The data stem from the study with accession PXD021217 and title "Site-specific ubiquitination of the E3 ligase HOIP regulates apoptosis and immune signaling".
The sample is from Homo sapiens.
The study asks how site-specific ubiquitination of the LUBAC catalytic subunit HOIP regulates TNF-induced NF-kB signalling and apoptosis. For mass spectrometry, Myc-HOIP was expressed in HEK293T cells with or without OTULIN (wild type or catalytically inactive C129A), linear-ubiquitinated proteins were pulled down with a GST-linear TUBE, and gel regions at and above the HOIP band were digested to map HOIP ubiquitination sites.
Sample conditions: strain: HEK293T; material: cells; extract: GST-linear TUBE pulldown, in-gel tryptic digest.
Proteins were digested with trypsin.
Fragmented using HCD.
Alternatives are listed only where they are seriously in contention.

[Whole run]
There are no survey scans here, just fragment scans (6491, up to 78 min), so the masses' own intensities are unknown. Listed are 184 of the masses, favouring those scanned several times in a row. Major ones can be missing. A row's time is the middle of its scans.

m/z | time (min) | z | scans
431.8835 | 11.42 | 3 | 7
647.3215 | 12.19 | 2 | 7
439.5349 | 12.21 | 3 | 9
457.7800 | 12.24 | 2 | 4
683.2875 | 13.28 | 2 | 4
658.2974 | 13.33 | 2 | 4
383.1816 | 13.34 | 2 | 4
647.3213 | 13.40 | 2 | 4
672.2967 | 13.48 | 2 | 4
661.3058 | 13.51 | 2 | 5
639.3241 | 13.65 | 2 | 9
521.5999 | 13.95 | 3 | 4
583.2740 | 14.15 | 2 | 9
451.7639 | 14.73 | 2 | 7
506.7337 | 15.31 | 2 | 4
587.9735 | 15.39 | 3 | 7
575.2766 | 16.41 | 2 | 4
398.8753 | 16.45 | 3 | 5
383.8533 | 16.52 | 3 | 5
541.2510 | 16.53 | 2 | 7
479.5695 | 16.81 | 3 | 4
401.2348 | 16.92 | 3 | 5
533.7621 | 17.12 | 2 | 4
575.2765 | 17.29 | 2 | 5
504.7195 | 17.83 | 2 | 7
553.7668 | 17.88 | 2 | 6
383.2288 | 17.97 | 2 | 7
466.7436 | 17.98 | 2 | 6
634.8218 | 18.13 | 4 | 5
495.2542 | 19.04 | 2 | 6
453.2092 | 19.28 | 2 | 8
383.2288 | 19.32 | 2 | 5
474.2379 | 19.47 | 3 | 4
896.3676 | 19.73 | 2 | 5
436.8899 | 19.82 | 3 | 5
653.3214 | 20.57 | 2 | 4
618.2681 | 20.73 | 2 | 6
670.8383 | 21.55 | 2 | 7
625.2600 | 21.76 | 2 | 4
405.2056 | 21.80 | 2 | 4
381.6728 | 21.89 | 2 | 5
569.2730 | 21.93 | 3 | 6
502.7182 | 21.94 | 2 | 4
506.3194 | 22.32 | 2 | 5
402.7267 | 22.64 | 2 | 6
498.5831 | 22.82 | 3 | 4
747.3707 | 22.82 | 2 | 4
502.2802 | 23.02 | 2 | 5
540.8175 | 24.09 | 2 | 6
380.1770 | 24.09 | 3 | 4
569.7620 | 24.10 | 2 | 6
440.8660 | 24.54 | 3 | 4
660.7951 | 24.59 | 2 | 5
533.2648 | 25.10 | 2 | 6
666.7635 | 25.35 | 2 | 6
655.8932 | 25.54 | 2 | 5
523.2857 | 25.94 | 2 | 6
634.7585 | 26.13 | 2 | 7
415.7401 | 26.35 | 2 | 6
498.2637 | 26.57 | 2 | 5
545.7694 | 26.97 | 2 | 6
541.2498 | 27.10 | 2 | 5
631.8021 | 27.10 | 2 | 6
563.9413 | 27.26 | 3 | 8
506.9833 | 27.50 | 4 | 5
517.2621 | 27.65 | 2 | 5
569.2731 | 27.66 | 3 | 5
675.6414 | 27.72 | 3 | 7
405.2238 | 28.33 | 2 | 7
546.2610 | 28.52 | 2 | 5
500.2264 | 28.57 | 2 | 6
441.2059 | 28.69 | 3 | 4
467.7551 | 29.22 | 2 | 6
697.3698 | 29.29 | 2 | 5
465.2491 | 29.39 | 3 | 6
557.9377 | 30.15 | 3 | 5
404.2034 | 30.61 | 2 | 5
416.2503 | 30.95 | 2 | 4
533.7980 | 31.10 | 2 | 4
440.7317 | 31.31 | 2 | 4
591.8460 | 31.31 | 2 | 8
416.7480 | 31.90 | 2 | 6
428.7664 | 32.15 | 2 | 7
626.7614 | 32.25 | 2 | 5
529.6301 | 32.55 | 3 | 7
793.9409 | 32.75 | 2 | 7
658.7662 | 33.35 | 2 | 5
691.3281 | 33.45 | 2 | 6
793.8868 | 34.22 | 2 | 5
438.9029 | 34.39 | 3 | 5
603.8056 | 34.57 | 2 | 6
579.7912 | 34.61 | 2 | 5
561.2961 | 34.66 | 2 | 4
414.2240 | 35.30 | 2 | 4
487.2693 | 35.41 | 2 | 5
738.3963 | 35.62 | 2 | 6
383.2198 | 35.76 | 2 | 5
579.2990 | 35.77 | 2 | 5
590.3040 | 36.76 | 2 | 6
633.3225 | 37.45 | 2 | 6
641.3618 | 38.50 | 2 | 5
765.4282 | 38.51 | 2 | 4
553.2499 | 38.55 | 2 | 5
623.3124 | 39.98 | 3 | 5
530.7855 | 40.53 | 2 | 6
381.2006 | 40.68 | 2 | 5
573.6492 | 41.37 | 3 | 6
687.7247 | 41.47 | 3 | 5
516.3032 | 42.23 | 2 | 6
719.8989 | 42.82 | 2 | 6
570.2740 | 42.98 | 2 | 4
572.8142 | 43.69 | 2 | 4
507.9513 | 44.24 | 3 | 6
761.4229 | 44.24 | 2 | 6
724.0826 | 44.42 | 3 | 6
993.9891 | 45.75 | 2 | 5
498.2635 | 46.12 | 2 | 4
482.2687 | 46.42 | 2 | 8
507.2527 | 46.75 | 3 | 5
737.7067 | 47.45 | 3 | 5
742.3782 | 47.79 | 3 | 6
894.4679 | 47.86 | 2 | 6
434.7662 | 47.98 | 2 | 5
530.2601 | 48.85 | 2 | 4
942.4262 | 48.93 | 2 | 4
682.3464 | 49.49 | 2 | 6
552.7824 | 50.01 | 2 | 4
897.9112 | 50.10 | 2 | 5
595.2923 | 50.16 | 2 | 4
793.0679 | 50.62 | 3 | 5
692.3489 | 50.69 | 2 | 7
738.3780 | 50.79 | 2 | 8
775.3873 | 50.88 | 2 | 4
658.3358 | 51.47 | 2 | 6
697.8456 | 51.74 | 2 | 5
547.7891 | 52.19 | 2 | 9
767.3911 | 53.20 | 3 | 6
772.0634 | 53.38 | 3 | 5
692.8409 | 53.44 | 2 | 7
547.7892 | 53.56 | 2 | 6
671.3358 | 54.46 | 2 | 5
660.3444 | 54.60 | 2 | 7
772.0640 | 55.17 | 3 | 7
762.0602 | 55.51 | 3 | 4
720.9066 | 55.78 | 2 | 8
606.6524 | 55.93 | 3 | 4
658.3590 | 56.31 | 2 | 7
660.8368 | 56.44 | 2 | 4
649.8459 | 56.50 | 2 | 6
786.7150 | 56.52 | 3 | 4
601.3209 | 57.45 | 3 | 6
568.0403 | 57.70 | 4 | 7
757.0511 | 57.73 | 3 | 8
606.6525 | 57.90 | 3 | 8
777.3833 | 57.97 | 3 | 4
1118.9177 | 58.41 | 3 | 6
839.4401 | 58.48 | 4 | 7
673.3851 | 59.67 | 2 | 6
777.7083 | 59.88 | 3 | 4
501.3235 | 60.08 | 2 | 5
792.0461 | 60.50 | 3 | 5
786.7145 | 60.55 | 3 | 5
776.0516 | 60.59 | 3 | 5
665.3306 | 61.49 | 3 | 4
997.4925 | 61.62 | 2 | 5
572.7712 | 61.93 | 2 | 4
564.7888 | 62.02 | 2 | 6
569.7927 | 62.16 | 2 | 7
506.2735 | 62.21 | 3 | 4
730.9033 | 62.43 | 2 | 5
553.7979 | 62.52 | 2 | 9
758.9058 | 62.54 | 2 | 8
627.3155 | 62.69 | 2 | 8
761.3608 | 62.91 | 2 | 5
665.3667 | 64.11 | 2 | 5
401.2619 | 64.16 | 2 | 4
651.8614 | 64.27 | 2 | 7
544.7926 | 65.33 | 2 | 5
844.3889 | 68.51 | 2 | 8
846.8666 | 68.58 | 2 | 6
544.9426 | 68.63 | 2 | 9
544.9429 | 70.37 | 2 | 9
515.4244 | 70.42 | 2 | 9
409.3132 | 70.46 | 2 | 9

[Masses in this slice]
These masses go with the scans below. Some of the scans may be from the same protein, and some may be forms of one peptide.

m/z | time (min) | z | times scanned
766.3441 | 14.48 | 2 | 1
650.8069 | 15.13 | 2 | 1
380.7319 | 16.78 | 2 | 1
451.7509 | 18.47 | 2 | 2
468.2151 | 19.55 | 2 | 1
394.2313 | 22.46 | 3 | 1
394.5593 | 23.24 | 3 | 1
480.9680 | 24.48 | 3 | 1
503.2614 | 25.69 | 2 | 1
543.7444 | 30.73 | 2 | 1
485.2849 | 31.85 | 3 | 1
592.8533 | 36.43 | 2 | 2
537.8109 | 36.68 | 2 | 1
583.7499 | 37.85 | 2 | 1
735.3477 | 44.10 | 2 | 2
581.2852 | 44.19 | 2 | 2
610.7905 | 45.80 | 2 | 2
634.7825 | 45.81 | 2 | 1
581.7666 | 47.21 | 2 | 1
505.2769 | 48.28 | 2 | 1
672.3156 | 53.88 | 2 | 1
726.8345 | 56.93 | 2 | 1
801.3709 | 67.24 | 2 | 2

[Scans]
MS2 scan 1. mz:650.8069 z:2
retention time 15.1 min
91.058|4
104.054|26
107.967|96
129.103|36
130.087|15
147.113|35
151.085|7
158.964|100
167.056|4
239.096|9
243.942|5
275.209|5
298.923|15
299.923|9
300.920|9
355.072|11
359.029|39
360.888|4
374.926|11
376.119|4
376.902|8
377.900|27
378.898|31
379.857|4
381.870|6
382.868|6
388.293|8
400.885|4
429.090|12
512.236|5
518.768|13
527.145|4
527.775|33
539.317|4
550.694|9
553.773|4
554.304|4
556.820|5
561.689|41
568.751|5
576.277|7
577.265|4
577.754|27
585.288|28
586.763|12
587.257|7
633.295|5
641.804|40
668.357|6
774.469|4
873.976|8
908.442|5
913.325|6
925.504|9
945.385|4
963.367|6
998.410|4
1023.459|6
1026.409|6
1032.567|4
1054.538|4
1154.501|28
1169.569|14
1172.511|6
Leading candidate: MPAMMAEELKK with a sodium ion in place of a proton (+21.982 Da); the site is not settled (prob. 90%)
Labelled peaks: {"104.054": "immonium M", "129.103": "y1-18", "130.087": "y1-17", "147.113": "y1", "275.209": "y2", "388.293": "y3", "568.751": "b10-18^2", "577.754": "b10^2", "585.288": "y10^2", "641.804": "prec-18^2", "668.357": "y5", "913.325": "b8", "998.410": "a9", "1026.409": "b9", "1154.501": "b10", "1169.569": "y10"}

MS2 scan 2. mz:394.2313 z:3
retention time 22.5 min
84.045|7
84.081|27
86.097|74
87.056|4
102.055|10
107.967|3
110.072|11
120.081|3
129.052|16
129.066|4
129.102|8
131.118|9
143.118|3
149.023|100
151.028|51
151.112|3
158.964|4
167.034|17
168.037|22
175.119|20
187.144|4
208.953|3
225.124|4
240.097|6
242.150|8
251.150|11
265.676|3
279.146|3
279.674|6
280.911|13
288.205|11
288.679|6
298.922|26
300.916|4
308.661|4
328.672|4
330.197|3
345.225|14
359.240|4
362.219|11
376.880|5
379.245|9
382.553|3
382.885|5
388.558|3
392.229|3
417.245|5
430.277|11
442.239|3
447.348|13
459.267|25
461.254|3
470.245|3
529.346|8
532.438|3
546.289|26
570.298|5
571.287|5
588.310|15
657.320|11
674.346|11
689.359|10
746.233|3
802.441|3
Leading candidate: KIHLTENGIR (prob. 99%)
Labelled peaks: {"84.045": "immonium E-18", "84.081": "immonium K-17", "86.097": "immonium L/I", "87.056": "immonium N", "102.055": "immonium E", "110.072": "immonium H", "175.119": "y1", "288.205": "y2", "288.679": "b5-17^2", "345.225": "y3", "362.219": "b3-17", "379.245": "b3", "388.558": "prec-17^3", "442.239": "y4-17", "459.267": "y4", "461.254": "y8-18^2", "570.298": "y5-18", "571.287": "y5-17", "588.310": "y5", "689.359": "y6", "802.441": "y7"}

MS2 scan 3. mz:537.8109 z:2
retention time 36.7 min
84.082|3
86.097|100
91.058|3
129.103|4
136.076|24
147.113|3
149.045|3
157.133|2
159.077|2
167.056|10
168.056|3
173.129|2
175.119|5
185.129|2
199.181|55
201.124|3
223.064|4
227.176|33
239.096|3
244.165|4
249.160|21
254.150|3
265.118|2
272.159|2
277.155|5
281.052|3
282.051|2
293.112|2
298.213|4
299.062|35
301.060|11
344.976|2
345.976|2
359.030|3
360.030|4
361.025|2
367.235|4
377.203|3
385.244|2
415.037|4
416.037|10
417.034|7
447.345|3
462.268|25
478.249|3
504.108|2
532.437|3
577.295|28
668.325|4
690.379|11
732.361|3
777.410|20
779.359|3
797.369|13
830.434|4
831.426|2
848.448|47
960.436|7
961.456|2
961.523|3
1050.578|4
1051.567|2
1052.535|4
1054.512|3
Leading candidate: LLASIN(deam)STVR (prob. 99%)
Labelled peaks: {"86.097": "immonium L/I", "157.133": "int(LA-28)", "159.077": "int(AS)", "173.129": "int(SI-28)", "175.119": "y1", "185.129": "int(LA)", "199.181": "a2", "201.124": "int(SI)", "227.176": "b2", "254.150": "int(LAS-18)", "272.159": "int(LAS)", "298.213": "b3", "367.235": "b4-18", "385.244": "b4", "462.268": "y4", "577.295": "y5", "690.379": "y6", "777.410": "y7", "830.434": "y8-18", "831.426": "y8-17", "848.448": "y8", "961.523": "y9"}

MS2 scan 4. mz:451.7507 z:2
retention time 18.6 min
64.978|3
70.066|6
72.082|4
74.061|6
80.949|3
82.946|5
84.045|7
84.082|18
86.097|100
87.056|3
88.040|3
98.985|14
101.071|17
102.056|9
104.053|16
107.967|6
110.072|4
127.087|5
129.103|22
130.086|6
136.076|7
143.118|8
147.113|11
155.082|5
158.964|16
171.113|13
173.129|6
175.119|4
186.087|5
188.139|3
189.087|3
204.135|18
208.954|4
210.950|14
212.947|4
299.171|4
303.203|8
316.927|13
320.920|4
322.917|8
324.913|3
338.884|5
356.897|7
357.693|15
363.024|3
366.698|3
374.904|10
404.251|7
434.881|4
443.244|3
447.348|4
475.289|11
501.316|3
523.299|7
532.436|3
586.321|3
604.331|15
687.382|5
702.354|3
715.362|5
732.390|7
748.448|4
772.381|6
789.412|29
Leading candidate: LGQEATVGK (prob. 99%)
Labelled peaks: {"72.082": "immonium V", "74.061": "immonium T", "84.045": "immonium E-18", "84.082": "immonium K-17", "86.097": "immonium L/I", "101.071": "immonium Q", "102.056": "immonium E", "129.103": "y1-18", "130.086": "y1-17", "143.118": "a2", "147.113": "y1", "171.113": "b2", "186.087": "int(GQ)", "204.135": "y2", "299.171": "b3", "303.203": "y3", "357.693": "y7-18^2", "366.698": "y7^2", "404.251": "y4", "475.289": "y5", "586.321": "y6-18", "604.331": "y6", "715.362": "y7-17", "732.390": "y7", "772.381": "y8-17", "789.412": "y8"}

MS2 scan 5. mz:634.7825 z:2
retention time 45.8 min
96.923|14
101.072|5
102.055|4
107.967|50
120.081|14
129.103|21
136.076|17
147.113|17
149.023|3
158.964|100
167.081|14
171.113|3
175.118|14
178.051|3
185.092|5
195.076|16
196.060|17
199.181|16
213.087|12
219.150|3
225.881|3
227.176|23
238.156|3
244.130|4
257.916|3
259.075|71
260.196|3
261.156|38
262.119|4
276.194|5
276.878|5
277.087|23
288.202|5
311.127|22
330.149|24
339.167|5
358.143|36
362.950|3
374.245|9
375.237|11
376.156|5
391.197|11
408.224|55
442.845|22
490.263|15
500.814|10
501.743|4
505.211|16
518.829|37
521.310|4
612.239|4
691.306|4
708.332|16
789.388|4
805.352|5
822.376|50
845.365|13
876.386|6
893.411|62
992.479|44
Leading candidate: EM(ox)VANW(diox)DSLR (prob. 90%)
Labelled peaks: {"102.055": "a1", "175.118": "y1", "213.087": "b2-64", "259.075": "b2-18", "277.087": "b2", "288.202": "y2", "358.143": "b3-18", "375.237": "y3", "376.156": "b3", "490.263": "y4", "691.306": "y5-17", "708.332": "y5", "805.352": "y6-17", "822.376": "y6", "876.386": "y7-17", "893.411": "y7", "992.479": "y8"}

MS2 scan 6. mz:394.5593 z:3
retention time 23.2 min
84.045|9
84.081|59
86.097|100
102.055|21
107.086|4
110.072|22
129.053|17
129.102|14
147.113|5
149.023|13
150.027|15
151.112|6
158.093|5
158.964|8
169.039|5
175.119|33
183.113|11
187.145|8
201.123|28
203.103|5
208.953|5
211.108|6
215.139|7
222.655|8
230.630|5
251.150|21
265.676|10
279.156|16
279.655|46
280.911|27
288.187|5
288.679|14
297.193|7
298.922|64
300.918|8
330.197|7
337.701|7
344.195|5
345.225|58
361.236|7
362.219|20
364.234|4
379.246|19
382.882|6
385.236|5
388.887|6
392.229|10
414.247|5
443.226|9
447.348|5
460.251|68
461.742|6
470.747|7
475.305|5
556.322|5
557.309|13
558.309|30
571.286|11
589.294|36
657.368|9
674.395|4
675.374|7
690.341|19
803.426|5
Compared with scan 2, the neutral mass is about 0.98 Da heavier. Shared peaks include that scan's b3, y1 and y3. Shifted by that mass: that scan's y4 to 460.251, y5 to 589.294, y6 to 690.341, y7 to 803.426.
Leading candidate: KIHLTEN(deam)GIR (prob. 99%)
Labelled peaks: {"84.045": "immonium E-18", "84.081": "immonium K-17", "86.097": "immonium L/I", "102.055": "immonium E", "110.072": "immonium H", "158.093": "y1-17", "175.119": "y1", "187.145": "int(LT-28)", "215.139": "int(LT)", "230.630": "y4^2", "251.150": "int(IH)", "288.187": "b5-18^2", "288.679": "b5-17^2", "297.193": "b5^2", "345.225": "y3", "361.236": "b3-18", "362.219": "b3-17", "364.234": "int(IHL)", "379.246": "b3", "388.887": "prec-17^3", "443.226": "y4-17", "460.251": "y4", "461.742": "y8-18^2", "470.747": "y8^2", "475.305": "b4-17", "571.286": "y5-18", "589.294": "y5", "690.341": "y6", "803.426": "y7"}

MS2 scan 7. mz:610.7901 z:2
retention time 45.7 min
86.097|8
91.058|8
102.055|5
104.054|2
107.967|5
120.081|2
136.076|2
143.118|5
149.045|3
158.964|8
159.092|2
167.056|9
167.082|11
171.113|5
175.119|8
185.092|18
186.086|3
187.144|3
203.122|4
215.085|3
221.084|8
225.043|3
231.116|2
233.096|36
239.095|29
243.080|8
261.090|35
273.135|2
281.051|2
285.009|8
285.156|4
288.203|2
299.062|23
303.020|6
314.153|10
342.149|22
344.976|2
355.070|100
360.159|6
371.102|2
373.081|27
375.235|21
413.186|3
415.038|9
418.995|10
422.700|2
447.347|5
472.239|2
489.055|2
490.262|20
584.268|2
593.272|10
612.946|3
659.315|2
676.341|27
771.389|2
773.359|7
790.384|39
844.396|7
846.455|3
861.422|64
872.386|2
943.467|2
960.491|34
Relative to scan 5, this peptide measures about 47.98 Da lighter. Recurring here: scan 5's y1, y2, y3 and y4.
Leading candidate: EMVANWDSLR (prob. 99%)
Labelled peaks: {"86.097": "immonium L/I", "102.055": "a1", "104.054": "immonium M", "143.118": "int(VA-28)", "159.092": "immonium W", "171.113": "int(VA)", "175.119": "y1", "186.086": "int(AN)", "203.122": "int(MV-28)", "231.116": "int(MV)", "233.096": "a2", "243.080": "b2-18", "261.090": "b2", "285.156": "int(VAN)", "288.203": "y2", "342.149": "b3-18", "360.159": "b3", "375.235": "y3", "413.186": "b4-18", "422.700": "y7-17^2", "472.239": "y8-17^2", "490.262": "y4", "659.315": "y5-17", "676.341": "y5", "773.359": "y6-17", "790.384": "y6", "844.396": "y7-17", "861.422": "y7", "943.467": "y8-17", "960.491": "y8"}

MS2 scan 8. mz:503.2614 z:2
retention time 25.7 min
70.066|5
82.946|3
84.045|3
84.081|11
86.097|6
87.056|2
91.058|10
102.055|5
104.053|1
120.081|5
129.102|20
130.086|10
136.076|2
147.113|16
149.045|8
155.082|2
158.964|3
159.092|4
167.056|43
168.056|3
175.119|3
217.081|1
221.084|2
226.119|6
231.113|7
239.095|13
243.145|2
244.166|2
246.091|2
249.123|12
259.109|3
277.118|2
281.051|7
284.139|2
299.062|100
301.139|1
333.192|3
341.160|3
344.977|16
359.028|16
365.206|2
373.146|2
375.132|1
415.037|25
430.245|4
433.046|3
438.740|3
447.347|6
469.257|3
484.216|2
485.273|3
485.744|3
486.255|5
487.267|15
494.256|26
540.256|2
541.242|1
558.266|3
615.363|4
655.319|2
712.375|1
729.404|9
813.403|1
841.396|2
Leading candidate: EFNKGPWK (prob. 99%)
Labelled peaks: {"70.066": "immonium P", "84.045": "immonium E-18", "84.081": "immonium K-17", "87.056": "immonium N", "102.055": "a1", "120.081": "immonium F", "129.102": "y1-18", "130.086": "y1-17", "147.113": "y1", "159.092": "immonium W", "249.123": "a2", "259.109": "b2-18", "277.118": "b2", "333.192": "y2", "341.160": "int(GPW)", "365.206": "y6^2", "430.245": "y3", "438.740": "y7^2", "469.257": "y4-18", "487.267": "y4", "494.256": "prec-18^2", "558.266": "b5-18", "615.363": "y5", "655.319": "b6-18", "712.375": "y6-17", "729.404": "y6", "841.396": "b7-18"}

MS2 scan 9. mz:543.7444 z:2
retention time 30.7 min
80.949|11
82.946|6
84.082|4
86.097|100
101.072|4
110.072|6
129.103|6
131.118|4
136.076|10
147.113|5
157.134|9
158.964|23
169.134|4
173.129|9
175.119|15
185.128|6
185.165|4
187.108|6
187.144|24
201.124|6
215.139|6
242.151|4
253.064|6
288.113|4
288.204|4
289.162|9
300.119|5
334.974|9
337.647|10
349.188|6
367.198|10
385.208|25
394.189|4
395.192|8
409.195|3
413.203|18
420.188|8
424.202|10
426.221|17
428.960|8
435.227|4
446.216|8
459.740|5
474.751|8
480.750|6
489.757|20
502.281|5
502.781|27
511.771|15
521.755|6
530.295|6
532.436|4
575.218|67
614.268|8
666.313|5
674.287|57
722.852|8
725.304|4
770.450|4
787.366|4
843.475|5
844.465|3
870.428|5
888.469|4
Leading candidate: [-17.0265]-QSTIVC[+45.9877]HNR (prob. 90%)
Labelled peaks: {"86.097": "immonium L/I", "101.072": "immonium Q", "110.072": "immonium H", "175.119": "y1", "187.144": "int(TI-28)", "215.139": "int(TI)", "288.113": "y4^2", "289.162": "y2", "300.119": "b3", "337.647": "y5^2", "385.208": "a4", "394.189": "y6^2", "395.192": "b4-18", "409.195": "y3-17", "413.203": "b4", "426.221": "y3", "575.218": "y4", "674.287": "y5", "787.366": "y6"}

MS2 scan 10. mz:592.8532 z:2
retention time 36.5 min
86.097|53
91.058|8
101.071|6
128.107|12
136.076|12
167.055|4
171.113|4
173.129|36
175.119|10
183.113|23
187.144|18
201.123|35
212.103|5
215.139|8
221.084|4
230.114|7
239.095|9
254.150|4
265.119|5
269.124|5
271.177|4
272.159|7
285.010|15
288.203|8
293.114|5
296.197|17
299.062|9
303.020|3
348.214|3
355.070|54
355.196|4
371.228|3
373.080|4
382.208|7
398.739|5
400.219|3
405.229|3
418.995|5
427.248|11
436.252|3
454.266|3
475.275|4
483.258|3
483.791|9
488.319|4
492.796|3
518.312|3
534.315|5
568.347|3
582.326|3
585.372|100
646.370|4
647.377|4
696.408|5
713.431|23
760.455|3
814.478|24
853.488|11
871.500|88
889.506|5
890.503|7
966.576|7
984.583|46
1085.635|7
Leading candidate: VTLGTQPTVLR (prob. 99%)
Labelled peaks: {"86.097": "immonium L/I", "101.071": "immonium Q", "171.113": "int(LG)", "173.129": "a2", "175.119": "y1", "183.113": "b2-18", "187.144": "int(TL-28)", "201.123": "b2", "212.103": "int(TQ-18)", "215.139": "int(TL)", "230.114": "int(TQ)", "254.150": "int(TLG-18)", "271.177": "y2-17", "272.159": "int(TLG)", "288.203": "y2", "296.197": "b3-18", "348.214": "y6-18^2", "371.228": "b4", "398.739": "y7-18^2", "400.219": "int(LGTQ)", "427.248": "y8-18^2", "436.252": "y8^2", "454.266": "b5-18", "483.791": "y9-18^2", "488.319": "y4", "492.796": "y9^2", "534.315": "y10-18^2", "568.347": "y5-17", "582.326": "b6-18", "585.372": "y5", "696.408": "y6-17", "713.431": "y6", "814.478": "y7", "853.488": "y8-18", "871.500": "y8", "966.576": "y9-18", "984.583": "y9", "1085.635": "y10"}

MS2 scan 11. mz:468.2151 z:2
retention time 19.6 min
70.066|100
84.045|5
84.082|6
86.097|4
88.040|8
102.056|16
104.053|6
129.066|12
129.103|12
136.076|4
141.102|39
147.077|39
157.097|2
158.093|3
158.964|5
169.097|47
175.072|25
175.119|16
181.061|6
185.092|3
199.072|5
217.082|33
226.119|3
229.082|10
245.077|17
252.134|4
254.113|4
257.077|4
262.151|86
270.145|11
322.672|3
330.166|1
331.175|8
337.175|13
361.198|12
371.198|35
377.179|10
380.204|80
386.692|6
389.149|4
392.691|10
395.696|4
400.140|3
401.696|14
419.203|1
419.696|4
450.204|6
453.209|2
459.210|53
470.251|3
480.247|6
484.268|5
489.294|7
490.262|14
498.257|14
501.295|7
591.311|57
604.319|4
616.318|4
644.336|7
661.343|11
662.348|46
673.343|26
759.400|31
Leading candidate: unknown

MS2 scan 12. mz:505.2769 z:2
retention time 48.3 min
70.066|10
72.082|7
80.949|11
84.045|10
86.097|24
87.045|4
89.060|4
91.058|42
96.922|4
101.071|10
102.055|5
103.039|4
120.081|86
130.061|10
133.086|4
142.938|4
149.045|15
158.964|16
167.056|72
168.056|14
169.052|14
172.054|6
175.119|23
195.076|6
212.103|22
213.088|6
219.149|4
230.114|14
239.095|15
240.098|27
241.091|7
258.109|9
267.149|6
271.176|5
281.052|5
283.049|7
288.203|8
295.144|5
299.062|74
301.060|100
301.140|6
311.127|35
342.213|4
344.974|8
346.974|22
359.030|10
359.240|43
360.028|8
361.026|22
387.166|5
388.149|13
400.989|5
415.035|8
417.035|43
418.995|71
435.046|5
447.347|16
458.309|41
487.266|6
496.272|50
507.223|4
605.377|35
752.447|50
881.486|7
Leading candidate: QEFFVALR (prob. 99%)
Labelled peaks: {"72.082": "immonium V", "84.045": "immonium E-18", "86.097": "immonium L/I", "101.071": "a1", "102.055": "immonium E", "120.081": "immonium F", "175.119": "y1", "230.114": "a2", "240.098": "b2-18", "258.109": "b2", "271.176": "y2-17", "288.203": "y2", "342.213": "y3-17", "359.240": "y3", "387.166": "b3-18", "388.149": "b3-17", "458.309": "y4", "496.272": "prec-18^2", "605.377": "y5", "752.447": "y6", "881.486": "y7"}

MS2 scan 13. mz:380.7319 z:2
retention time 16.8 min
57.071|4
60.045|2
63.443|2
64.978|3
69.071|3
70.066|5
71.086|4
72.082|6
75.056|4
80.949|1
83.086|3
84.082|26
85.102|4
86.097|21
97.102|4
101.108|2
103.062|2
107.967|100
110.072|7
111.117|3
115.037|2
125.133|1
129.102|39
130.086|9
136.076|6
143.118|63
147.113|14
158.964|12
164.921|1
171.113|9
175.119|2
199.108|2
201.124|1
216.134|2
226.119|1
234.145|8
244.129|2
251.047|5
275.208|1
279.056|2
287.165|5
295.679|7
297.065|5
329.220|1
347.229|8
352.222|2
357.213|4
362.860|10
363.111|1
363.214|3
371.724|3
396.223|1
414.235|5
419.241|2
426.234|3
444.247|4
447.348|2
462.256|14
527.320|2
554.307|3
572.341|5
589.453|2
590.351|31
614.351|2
Leading candidate: GIKDLSK (prob. 99%)
Labelled peaks: {"60.045": "immonium S", "84.082": "immonium K-17", "86.097": "immonium L/I", "101.108": "immonium K", "129.102": "y1-18", "130.086": "y1-17", "143.118": "a2", "147.113": "y1", "171.113": "b2", "199.108": "b4-17^2", "201.124": "int(LS)", "216.134": "y2-18", "234.145": "y2", "244.129": "int(KD)", "287.165": "y5-17^2", "295.679": "y5^2", "329.220": "y3-18", "347.229": "y3", "352.222": "y6^2", "357.213": "int(IKD)", "371.724": "prec-18^2", "396.223": "b4-18", "414.235": "b4", "444.247": "y4-18", "462.256": "y4", "527.320": "b5", "572.341": "y5-18", "590.351": "y5", "614.351": "b6"}

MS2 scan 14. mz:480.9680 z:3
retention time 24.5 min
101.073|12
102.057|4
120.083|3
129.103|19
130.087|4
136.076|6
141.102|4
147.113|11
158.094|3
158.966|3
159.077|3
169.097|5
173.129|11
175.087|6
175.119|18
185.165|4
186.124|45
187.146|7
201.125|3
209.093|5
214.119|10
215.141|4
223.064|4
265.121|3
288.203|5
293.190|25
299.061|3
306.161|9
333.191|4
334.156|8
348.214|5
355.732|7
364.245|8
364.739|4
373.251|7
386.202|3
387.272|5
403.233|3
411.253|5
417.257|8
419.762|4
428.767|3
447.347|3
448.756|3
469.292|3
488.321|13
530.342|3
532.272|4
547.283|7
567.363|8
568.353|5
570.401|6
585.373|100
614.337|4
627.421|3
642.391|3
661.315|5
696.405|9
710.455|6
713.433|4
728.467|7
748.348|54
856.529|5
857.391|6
Compared with scan 10, this peptide measures about 256.19 Da heavier. The peaks in common include scan 10's y1, y2, y4, y5 and y6. Shifted by that mass: scan 10's b4 to 627.421 (b6 here).
Leading candidate: KKVTLGTQPTVLR (prob. 99%)
Labelled peaks: {"101.073": "immonium Q", "129.103": "b2^2", "158.094": "y1-17", "159.077": "int(GT)", "173.129": "int(VT-28)", "175.119": "y1", "187.146": "int(TL-28)", "201.125": "int(VT)", "215.141": "int(TL)", "288.203": "y2", "293.190": "y5^2", "348.214": "y6-18^2", "355.732": "b7-18^2", "364.739": "b7^2", "387.272": "y3", "419.762": "b8-18^2", "428.767": "b8^2", "488.321": "y4", "567.363": "y5-18", "568.353": "y5-17", "570.401": "b5", "585.373": "y5", "627.421": "b6", "696.405": "y6-17", "710.455": "b7-18", "713.433": "y6", "728.467": "b7", "856.529": "b8"}

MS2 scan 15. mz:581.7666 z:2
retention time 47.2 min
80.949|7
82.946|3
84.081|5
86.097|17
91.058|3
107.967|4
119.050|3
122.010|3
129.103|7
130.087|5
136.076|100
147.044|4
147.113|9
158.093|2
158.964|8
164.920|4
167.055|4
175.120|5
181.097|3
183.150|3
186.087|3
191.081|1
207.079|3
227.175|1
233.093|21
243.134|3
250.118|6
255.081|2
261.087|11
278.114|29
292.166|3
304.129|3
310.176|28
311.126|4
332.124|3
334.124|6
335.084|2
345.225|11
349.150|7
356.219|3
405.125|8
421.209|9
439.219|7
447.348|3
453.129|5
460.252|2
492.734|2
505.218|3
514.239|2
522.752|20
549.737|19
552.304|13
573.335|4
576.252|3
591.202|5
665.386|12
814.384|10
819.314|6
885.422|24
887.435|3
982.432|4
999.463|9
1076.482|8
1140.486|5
Leading candidate: YNAC[+45.9877]ILEYK (prob. 90%)
Labelled peaks: {"84.081": "immonium K-17", "86.097": "immonium L/I", "129.103": "y1-18", "130.087": "y1-17", "136.076": "immonium Y", "147.113": "y1", "158.093": "int(NA-28)", "186.087": "int(NA)", "227.175": "int(IL)", "243.134": "int(LE)", "250.118": "a2", "261.087": "b2-17", "278.114": "b2", "292.166": "y2-18", "310.176": "y2", "332.124": "b3-17", "334.124": "int(AC[+45.9877]I)", "335.084": "int(NAC[+45.9877])", "349.150": "b3", "356.219": "int(ILE)", "421.209": "y3-18", "439.219": "y3", "505.218": "int(C[+45.9877]ILE)", "552.304": "y4", "665.386": "y5", "814.384": "y6", "885.422": "y7", "982.432": "y8-17", "999.463": "y8"}

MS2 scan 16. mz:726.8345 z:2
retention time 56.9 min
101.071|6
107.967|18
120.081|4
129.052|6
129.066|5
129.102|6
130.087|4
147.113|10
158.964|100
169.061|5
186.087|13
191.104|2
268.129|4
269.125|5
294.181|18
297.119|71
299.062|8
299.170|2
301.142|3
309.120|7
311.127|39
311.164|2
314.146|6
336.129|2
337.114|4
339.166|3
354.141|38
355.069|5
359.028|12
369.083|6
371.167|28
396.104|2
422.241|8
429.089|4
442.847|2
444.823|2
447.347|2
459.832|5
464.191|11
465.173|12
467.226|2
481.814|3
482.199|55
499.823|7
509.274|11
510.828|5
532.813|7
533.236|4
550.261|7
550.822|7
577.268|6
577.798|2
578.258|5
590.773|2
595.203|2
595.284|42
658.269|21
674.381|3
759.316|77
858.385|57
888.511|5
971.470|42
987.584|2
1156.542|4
Leading candidate: [-17.0265]-QGQGQLVTC[+45.9877]SGAFK (prob. 90%)
Labelled peaks: {"101.071": "immonium Q", "120.081": "immonium F", "129.066": "int(GA)", "129.102": "y1-18", "130.087": "y1-17", "147.113": "y1", "169.061": "b2", "186.087": "int(GQ)", "269.125": "a3", "294.181": "y2", "297.119": "b3", "299.170": "int(GQL)", "314.146": "int(QGQ)", "336.129": "b4-18", "337.114": "b4-17", "354.141": "b4", "371.167": "int(GQGQ)", "422.241": "y4", "464.191": "b5-18", "465.173": "b5-17", "482.199": "b5", "509.274": "y5", "577.268": "b6-18", "578.258": "b6-17", "595.284": "b6", "658.269": "y6", "759.316": "y7", "858.385": "y8", "971.470": "y9", "1156.542": "y11"}

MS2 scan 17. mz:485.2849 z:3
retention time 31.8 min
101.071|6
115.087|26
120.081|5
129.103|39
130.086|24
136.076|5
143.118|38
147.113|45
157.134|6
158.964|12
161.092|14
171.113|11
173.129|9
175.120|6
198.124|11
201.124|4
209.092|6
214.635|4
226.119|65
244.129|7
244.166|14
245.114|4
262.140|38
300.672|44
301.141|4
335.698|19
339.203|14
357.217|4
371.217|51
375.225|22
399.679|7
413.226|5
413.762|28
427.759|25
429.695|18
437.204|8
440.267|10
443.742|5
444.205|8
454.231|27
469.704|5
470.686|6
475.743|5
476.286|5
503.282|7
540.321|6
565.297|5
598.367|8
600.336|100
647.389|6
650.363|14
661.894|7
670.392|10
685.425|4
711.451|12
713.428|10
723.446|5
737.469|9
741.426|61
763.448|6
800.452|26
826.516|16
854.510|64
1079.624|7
Leading candidate: PSRVLRELQLDK (prob. 40%)
Labelled peaks: {"101.071": "immonium Q", "129.103": "y1-18", "130.086": "y1-17", "147.113": "y1", "244.129": "y2-18", "245.114": "y2-17", "262.140": "y2", "357.217": "y3-18", "375.225": "y3", "440.267": "b4", "476.286": "b8^2", "503.282": "y4", "540.321": "b9^2", "670.392": "y11-17^2", "1079.624": "b9"}

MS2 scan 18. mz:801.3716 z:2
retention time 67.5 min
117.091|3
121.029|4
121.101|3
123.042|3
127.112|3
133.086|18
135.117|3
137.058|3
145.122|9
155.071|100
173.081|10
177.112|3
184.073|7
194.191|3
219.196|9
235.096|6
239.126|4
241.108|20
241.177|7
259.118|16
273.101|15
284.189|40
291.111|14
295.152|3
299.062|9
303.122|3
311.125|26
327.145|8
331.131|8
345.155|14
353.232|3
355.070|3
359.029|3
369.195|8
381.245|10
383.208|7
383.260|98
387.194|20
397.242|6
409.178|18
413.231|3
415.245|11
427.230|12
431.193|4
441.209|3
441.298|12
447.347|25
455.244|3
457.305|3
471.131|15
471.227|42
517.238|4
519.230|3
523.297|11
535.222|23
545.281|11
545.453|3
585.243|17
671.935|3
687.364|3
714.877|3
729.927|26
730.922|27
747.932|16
Leading candidate: none found

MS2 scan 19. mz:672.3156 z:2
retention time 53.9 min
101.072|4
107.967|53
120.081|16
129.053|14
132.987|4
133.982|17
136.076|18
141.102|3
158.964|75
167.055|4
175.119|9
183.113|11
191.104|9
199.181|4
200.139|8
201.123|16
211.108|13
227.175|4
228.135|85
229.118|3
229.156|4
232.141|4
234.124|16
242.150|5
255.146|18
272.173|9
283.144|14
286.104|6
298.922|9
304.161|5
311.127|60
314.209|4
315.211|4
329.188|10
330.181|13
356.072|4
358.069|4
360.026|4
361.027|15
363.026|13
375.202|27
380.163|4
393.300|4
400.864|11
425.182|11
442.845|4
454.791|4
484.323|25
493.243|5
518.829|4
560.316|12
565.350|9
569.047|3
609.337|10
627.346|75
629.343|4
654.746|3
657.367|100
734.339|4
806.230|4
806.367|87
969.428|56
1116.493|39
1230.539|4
Leading candidate: INFYC[+45.9877]PGSALGR (prob. 90%)
Labelled peaks: {"120.081": "immonium F", "136.076": "immonium Y", "175.119": "y1", "200.139": "a2", "211.108": "b2-17", "228.135": "b2", "232.141": "y2", "242.150": "int(ALG)", "329.188": "y7^2", "375.202": "b3", "425.182": "int(NFY)", "560.316": "y6", "657.367": "y7", "806.367": "y8", "969.428": "y9", "1116.493": "y10", "1230.539": "y11"}

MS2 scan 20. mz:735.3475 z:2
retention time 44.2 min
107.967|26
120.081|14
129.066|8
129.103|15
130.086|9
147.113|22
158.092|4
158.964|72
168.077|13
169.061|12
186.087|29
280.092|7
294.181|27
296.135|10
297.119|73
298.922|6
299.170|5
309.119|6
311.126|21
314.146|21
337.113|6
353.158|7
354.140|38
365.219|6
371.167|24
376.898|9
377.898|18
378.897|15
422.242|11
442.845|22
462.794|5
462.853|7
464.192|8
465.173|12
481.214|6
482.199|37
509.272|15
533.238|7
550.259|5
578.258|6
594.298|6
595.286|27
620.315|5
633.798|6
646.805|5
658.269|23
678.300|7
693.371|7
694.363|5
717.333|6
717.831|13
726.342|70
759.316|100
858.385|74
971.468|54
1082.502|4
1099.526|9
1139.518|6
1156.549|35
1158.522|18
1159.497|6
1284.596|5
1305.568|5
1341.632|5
Relative to scan 16, this peptide measures about 17.03 Da heavier. Recurring here: that scan's y2, y4, y5, y6, y7, y8, y9 and y11. Shifted by that mass: scan 16's b2 to 186.087, b3 to 314.146, b4 to 371.167.
Leading candidate: QGQGQLVTC[+45.9877]SGAFK (prob. 90%)
Labelled peaks: {"120.081": "immonium F", "129.066": "int(GA)", "129.103": "y1-18", "130.086": "y1-17", "147.113": "y1", "158.092": "a2", "168.077": "b2-18", "169.061": "b2-17", "186.087": "b2", "294.181": "y2", "296.135": "b3-18", "297.119": "b3-17", "299.170": "int(GQL)", "314.146": "b3", "353.158": "b4-18", "354.140": "b4-17", "365.219": "y3", "371.167": "b4", "422.242": "y4", "481.214": "b5-18", "482.199": "b5-17", "509.272": "y5", "594.298": "b6-18", "595.286": "b6-17", "633.798": "y12-18^2", "658.269": "y6", "693.371": "b7-18", "726.342": "prec-18^2", "759.316": "y7", "858.385": "y8", "971.468": "y9", "1082.502": "y10-17", "1099.526": "y10", "1139.518": "y11-17", "1156.549": "y11", "1159.497": "b12-17", "1284.596": "y12", "1305.568": "b13-18", "1341.632": "y13"}

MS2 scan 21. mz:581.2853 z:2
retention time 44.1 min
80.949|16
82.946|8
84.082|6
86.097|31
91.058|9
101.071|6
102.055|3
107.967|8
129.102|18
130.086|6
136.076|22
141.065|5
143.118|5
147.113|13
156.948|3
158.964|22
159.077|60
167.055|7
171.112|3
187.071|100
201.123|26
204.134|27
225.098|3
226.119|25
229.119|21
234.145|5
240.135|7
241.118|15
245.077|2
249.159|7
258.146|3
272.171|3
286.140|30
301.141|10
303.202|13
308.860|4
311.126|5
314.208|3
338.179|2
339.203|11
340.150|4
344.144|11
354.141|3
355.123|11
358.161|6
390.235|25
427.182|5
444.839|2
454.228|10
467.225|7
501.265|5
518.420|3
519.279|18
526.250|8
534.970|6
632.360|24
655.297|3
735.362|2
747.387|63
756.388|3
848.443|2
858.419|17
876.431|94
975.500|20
Leading candidate: DAVEDLESVGK (prob. 99%)
Labelled peaks: {"84.082": "immonium K-17", "86.097": "immonium L/I", "102.055": "immonium E", "129.102": "y1-18", "130.086": "y1-17", "143.118": "int(AV-28)", "147.113": "y1", "159.077": "a2", "171.112": "int(AV)", "187.071": "b2", "201.123": "int(VE-28)", "204.134": "y2", "229.119": "int(VE)", "245.077": "int(ED)", "258.146": "a3", "286.140": "b3", "303.202": "y3", "340.150": "int(EDL-18)", "344.144": "int(VED)", "358.161": "int(EDL)", "390.235": "y4", "501.265": "y5-18", "519.279": "y5", "632.360": "y6", "747.387": "y7", "858.419": "y8-18", "876.431": "y8", "975.500": "y9"}

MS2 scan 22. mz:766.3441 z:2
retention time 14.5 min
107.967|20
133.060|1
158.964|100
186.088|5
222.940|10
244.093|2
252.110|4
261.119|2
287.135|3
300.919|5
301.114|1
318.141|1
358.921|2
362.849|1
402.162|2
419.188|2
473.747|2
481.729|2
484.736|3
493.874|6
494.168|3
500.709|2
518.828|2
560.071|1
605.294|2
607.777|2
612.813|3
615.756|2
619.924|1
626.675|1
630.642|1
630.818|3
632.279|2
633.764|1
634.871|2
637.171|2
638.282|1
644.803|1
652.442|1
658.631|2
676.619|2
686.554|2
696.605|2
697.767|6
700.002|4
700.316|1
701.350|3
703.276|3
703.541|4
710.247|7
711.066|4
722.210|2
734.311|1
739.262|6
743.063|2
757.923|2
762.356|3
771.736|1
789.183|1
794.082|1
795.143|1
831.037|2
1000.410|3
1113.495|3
Leading candidate: NHKEEM(ox)SQLTGQN (prob. 90%)
Labelled peaks: {"133.060": "y1", "244.093": "y2-17", "252.110": "b2", "261.119": "y2", "301.114": "y3-17", "318.141": "y3", "402.162": "y4-17", "419.188": "y4", "500.709": "b8^2", "607.777": "b10^2", "632.279": "y11-17^2", "638.282": "b5", "700.316": "b12^2", "1000.410": "b8", "1113.495": "b9"}

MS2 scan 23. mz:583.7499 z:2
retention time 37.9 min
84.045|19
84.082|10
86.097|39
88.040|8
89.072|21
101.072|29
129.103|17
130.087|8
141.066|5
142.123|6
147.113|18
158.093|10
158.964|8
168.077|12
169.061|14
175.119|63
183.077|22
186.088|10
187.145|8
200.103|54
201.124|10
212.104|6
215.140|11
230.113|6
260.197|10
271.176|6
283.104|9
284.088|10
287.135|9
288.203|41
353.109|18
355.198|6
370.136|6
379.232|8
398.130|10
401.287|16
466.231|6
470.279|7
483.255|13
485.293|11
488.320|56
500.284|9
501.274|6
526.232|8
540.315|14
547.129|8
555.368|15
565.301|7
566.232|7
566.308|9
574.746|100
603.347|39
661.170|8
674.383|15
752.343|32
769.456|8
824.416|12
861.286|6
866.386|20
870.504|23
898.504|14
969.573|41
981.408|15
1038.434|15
Leading candidate: QGDNC[+45.9877]DSIIR (prob. 90%)
Labelled peaks: {"84.045": "immonium Q-17", "86.097": "immonium L/I", "88.040": "immonium D", "101.072": "a1", "158.093": "a2", "168.077": "b2-18", "169.061": "b2-17", "175.119": "y1", "186.088": "b2", "201.124": "int(SI)", "271.176": "y2-17", "283.104": "b3-18", "284.088": "b3-17", "288.203": "y2", "398.130": "b4-17", "401.287": "y3", "488.320": "y4", "547.129": "b5-17", "574.746": "prec-18^2", "603.347": "y5", "661.170": "b6-18", "752.343": "y6", "861.286": "b8-18", "866.386": "y7", "981.408": "y8", "1038.434": "y9"}

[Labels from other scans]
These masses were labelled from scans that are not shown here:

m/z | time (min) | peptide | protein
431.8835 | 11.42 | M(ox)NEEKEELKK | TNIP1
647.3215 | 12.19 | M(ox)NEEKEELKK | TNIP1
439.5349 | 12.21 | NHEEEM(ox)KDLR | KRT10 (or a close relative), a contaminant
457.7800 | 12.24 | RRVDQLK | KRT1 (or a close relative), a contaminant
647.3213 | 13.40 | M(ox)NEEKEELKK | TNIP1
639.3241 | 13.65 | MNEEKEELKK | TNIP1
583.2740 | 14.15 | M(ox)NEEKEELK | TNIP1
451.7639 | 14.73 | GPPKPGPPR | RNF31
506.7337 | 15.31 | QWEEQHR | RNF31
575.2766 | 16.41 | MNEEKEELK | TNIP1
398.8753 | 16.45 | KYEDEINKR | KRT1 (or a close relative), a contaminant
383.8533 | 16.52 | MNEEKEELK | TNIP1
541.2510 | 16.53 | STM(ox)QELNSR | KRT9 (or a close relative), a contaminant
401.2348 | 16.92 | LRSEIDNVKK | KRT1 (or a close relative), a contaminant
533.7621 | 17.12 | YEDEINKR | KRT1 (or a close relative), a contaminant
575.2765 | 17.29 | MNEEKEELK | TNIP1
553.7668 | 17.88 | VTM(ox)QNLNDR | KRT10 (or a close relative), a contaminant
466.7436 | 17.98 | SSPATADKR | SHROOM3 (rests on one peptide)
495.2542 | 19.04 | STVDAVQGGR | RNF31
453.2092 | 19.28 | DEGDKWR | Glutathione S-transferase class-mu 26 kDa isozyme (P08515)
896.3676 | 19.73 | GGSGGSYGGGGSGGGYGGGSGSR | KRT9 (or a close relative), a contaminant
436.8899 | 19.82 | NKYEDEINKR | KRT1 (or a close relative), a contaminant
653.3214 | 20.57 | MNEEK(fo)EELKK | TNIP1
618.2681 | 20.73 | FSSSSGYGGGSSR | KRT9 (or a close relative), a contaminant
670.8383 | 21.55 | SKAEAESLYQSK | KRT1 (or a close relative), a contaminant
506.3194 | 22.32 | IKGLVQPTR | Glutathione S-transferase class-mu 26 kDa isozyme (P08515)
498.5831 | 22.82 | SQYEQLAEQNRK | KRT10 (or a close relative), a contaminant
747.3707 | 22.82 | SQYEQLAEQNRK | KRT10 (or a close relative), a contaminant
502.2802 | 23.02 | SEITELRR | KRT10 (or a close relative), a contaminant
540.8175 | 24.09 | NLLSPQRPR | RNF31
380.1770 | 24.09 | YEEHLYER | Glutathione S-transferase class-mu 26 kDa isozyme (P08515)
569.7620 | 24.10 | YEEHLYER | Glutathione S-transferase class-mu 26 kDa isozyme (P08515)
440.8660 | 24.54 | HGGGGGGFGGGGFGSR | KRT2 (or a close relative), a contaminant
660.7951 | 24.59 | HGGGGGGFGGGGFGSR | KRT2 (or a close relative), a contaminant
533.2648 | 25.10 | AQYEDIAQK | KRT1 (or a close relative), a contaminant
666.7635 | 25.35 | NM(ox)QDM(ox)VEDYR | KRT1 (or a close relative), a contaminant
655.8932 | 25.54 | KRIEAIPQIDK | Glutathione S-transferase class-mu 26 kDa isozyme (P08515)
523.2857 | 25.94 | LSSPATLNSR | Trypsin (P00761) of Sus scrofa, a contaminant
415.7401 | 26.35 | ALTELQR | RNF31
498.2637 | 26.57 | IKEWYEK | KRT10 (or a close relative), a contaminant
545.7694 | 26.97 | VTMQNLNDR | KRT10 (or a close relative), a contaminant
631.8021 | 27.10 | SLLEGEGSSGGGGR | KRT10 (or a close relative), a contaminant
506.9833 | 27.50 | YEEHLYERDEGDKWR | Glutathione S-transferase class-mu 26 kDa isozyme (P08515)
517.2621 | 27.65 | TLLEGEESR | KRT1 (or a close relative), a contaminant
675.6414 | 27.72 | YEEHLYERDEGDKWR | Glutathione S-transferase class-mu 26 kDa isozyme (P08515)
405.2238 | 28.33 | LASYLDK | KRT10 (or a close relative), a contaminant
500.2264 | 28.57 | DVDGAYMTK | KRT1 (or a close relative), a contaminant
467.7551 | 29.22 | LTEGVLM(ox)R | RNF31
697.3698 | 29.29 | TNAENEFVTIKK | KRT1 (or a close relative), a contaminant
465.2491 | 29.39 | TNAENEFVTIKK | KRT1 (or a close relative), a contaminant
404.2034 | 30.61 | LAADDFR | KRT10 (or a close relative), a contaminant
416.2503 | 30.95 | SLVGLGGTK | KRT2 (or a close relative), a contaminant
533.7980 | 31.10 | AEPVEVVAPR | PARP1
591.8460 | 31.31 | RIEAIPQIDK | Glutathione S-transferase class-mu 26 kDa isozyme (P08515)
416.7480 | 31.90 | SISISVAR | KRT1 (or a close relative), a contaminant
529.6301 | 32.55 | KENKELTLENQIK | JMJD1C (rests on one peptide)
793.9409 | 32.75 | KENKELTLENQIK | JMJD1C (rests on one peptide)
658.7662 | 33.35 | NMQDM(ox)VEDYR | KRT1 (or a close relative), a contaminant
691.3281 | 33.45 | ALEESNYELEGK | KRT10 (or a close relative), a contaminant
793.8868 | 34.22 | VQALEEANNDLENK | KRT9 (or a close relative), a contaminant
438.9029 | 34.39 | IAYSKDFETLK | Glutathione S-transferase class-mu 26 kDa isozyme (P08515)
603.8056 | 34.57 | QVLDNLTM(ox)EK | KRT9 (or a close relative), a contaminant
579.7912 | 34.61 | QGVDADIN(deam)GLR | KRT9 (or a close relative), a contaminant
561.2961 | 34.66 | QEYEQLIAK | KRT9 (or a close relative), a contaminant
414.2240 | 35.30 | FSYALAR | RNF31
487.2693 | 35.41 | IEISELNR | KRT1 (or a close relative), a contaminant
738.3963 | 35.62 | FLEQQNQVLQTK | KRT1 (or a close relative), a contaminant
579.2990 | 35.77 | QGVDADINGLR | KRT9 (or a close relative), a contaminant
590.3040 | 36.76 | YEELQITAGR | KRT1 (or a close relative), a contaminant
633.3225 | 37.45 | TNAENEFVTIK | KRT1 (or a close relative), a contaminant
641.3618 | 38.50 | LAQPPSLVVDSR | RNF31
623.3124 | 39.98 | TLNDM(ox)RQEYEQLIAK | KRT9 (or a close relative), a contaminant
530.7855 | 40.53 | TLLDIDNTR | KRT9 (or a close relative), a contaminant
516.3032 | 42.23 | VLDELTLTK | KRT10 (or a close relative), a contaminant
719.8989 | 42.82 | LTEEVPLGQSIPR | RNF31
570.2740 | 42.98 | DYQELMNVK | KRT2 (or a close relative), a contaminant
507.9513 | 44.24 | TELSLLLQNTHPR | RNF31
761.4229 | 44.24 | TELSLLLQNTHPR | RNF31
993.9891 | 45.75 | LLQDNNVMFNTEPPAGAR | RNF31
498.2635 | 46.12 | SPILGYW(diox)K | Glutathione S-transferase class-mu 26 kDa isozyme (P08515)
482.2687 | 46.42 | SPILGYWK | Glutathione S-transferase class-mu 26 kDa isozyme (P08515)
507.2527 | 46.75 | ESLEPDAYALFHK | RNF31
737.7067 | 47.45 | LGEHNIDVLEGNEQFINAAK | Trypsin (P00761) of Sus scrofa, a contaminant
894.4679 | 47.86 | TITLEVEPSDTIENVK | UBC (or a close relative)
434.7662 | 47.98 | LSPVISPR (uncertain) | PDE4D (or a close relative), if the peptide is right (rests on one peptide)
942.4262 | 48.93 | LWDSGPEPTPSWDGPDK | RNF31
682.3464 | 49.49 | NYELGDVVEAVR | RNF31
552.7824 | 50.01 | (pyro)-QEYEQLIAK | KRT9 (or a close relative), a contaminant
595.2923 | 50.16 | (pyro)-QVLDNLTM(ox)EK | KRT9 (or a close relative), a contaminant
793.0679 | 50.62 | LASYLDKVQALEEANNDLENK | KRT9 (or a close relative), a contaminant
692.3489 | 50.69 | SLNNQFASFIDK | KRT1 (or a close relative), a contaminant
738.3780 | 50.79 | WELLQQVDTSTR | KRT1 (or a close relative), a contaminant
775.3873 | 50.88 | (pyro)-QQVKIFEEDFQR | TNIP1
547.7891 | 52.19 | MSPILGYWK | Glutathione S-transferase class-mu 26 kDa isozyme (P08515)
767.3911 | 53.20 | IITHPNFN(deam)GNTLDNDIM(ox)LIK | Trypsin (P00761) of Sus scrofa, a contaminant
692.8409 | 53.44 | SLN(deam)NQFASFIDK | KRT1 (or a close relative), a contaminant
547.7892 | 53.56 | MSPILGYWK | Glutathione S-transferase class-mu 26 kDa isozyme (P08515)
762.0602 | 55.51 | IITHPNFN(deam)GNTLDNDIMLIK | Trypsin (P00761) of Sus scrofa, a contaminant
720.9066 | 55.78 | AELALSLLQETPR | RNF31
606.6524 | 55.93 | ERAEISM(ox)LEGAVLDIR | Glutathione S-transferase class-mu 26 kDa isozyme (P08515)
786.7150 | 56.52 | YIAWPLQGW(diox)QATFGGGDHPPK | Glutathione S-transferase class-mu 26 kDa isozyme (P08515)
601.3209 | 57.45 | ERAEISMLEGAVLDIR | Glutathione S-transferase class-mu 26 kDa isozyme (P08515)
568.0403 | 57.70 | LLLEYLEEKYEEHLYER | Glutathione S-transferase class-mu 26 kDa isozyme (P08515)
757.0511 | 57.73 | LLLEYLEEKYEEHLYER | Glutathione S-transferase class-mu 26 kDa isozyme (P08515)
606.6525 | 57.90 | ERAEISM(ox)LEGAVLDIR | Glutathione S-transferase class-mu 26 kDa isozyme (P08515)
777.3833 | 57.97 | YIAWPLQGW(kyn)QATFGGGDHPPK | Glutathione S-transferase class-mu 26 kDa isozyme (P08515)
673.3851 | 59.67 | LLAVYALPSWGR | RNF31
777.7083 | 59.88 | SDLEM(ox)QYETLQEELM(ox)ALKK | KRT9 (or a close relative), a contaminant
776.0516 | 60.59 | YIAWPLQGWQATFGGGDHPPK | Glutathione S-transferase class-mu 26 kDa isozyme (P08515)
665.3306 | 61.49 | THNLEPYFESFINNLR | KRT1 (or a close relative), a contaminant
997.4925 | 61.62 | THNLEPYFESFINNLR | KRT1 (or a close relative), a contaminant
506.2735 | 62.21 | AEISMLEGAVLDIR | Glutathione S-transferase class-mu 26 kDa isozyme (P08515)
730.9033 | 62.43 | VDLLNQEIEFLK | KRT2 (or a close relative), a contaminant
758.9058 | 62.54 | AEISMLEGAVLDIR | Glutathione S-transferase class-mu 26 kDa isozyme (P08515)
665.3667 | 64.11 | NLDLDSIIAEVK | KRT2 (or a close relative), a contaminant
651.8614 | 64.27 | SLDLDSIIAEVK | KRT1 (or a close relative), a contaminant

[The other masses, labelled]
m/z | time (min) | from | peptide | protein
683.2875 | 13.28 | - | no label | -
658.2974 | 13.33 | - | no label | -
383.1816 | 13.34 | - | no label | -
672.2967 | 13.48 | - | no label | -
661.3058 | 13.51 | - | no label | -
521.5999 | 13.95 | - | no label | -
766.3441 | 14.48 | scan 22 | NHKEEM(ox)SQLTGQN | KRT9 (or a close relative), a contaminant
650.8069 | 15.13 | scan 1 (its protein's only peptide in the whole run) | MPAMMAEELKK plus a sodium ion in place of a proton (+21.982 Da), site not determined | MYH7B (rests on one peptide)
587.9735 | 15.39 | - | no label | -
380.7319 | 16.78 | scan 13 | GIKDLSK | LARS1 (or a close relative)
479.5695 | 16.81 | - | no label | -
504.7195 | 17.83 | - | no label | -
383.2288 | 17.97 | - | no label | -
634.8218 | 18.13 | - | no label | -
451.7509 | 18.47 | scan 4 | LGQEATVGK | ACLY
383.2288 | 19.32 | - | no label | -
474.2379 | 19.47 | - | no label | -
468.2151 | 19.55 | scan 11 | no label | -
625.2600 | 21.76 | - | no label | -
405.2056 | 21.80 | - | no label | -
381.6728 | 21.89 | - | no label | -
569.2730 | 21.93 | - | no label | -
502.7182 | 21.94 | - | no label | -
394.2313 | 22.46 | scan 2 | KIHLTENGIR | LARS1
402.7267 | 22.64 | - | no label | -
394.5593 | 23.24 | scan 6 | KIHLTEN(deam)GIR | LARS1
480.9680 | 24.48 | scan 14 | KKVTLGTQPTVLR | DDB1
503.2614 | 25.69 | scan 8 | EFNKGPWK | DDB1
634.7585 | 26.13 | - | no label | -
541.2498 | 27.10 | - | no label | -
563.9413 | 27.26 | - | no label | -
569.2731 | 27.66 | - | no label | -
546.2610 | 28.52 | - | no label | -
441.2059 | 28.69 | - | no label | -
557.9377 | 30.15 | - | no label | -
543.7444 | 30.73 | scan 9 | [-17.0265]-QSTIVC[+45.9877]HNR | DDB1
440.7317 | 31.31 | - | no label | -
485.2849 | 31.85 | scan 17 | PSRVLRELQLDK (only a guess) | -
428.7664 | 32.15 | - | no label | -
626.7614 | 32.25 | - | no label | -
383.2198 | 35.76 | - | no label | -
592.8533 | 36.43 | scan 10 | VTLGTQPTVLR | DDB1
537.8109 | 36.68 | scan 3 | LLASIN(deam)STVR | DDB1
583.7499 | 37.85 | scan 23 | QGDNC[+45.9877]DSIIR | LARS1
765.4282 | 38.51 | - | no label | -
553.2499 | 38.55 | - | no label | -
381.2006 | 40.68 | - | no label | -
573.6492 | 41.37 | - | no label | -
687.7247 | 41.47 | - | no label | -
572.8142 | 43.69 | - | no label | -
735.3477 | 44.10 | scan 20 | QGQGQLVTC[+45.9877]SGAFK | DDB1
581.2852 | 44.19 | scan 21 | DAVEDLESVGK | DCD, a contaminant
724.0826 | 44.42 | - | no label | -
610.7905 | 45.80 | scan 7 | EMVANWDSLR | LARS1
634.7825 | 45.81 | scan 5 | EM(ox)VANW(diox)DSLR | LARS1
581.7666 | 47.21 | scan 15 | YNAC[+45.9877]ILEYK | DDB1
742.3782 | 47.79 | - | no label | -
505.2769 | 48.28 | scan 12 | QEFFVALR | EPS15
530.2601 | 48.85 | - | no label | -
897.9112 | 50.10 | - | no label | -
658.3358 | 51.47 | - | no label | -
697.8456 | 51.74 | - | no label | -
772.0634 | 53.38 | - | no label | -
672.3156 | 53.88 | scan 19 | INFYC[+45.9877]PGSALGR | SUPT16H
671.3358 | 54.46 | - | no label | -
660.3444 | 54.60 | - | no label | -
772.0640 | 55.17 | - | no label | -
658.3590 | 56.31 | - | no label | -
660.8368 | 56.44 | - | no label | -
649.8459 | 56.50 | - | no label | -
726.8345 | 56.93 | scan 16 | [-17.0265]-QGQGQLVTC[+45.9877]SGAFK | DDB1
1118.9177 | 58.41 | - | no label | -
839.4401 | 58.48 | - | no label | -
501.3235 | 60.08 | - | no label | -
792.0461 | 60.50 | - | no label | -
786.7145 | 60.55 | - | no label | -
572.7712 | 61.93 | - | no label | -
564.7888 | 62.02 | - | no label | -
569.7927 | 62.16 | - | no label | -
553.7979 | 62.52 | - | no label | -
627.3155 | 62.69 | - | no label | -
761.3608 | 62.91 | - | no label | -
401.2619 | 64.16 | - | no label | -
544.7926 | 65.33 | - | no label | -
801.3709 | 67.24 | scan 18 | no label | -
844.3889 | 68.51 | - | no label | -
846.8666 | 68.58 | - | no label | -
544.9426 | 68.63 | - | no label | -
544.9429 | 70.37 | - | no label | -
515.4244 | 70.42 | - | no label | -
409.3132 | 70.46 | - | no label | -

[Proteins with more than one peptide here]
- Scans 2, 5, 6, 7, 13 and 23: 4 peptides of Leucine--tRNA ligase, cytoplasmic (LARS1, Q9P2J5). These scans cover residues 776-785, 1089-1098, 1106-1112 and 1155-1164 of its 1176 residues. 1 of the peptides could also come from a close relative.
- Scans 3, 8, 9, 10, 14, 15, 16 and 20: 7 peptides of DNA damage-binding protein 1 (DDB1, Q16531). These scans cover residues 84-92, 201-208, 255-263, 370-383, 627-639 and 880-889 of its 1140 residues.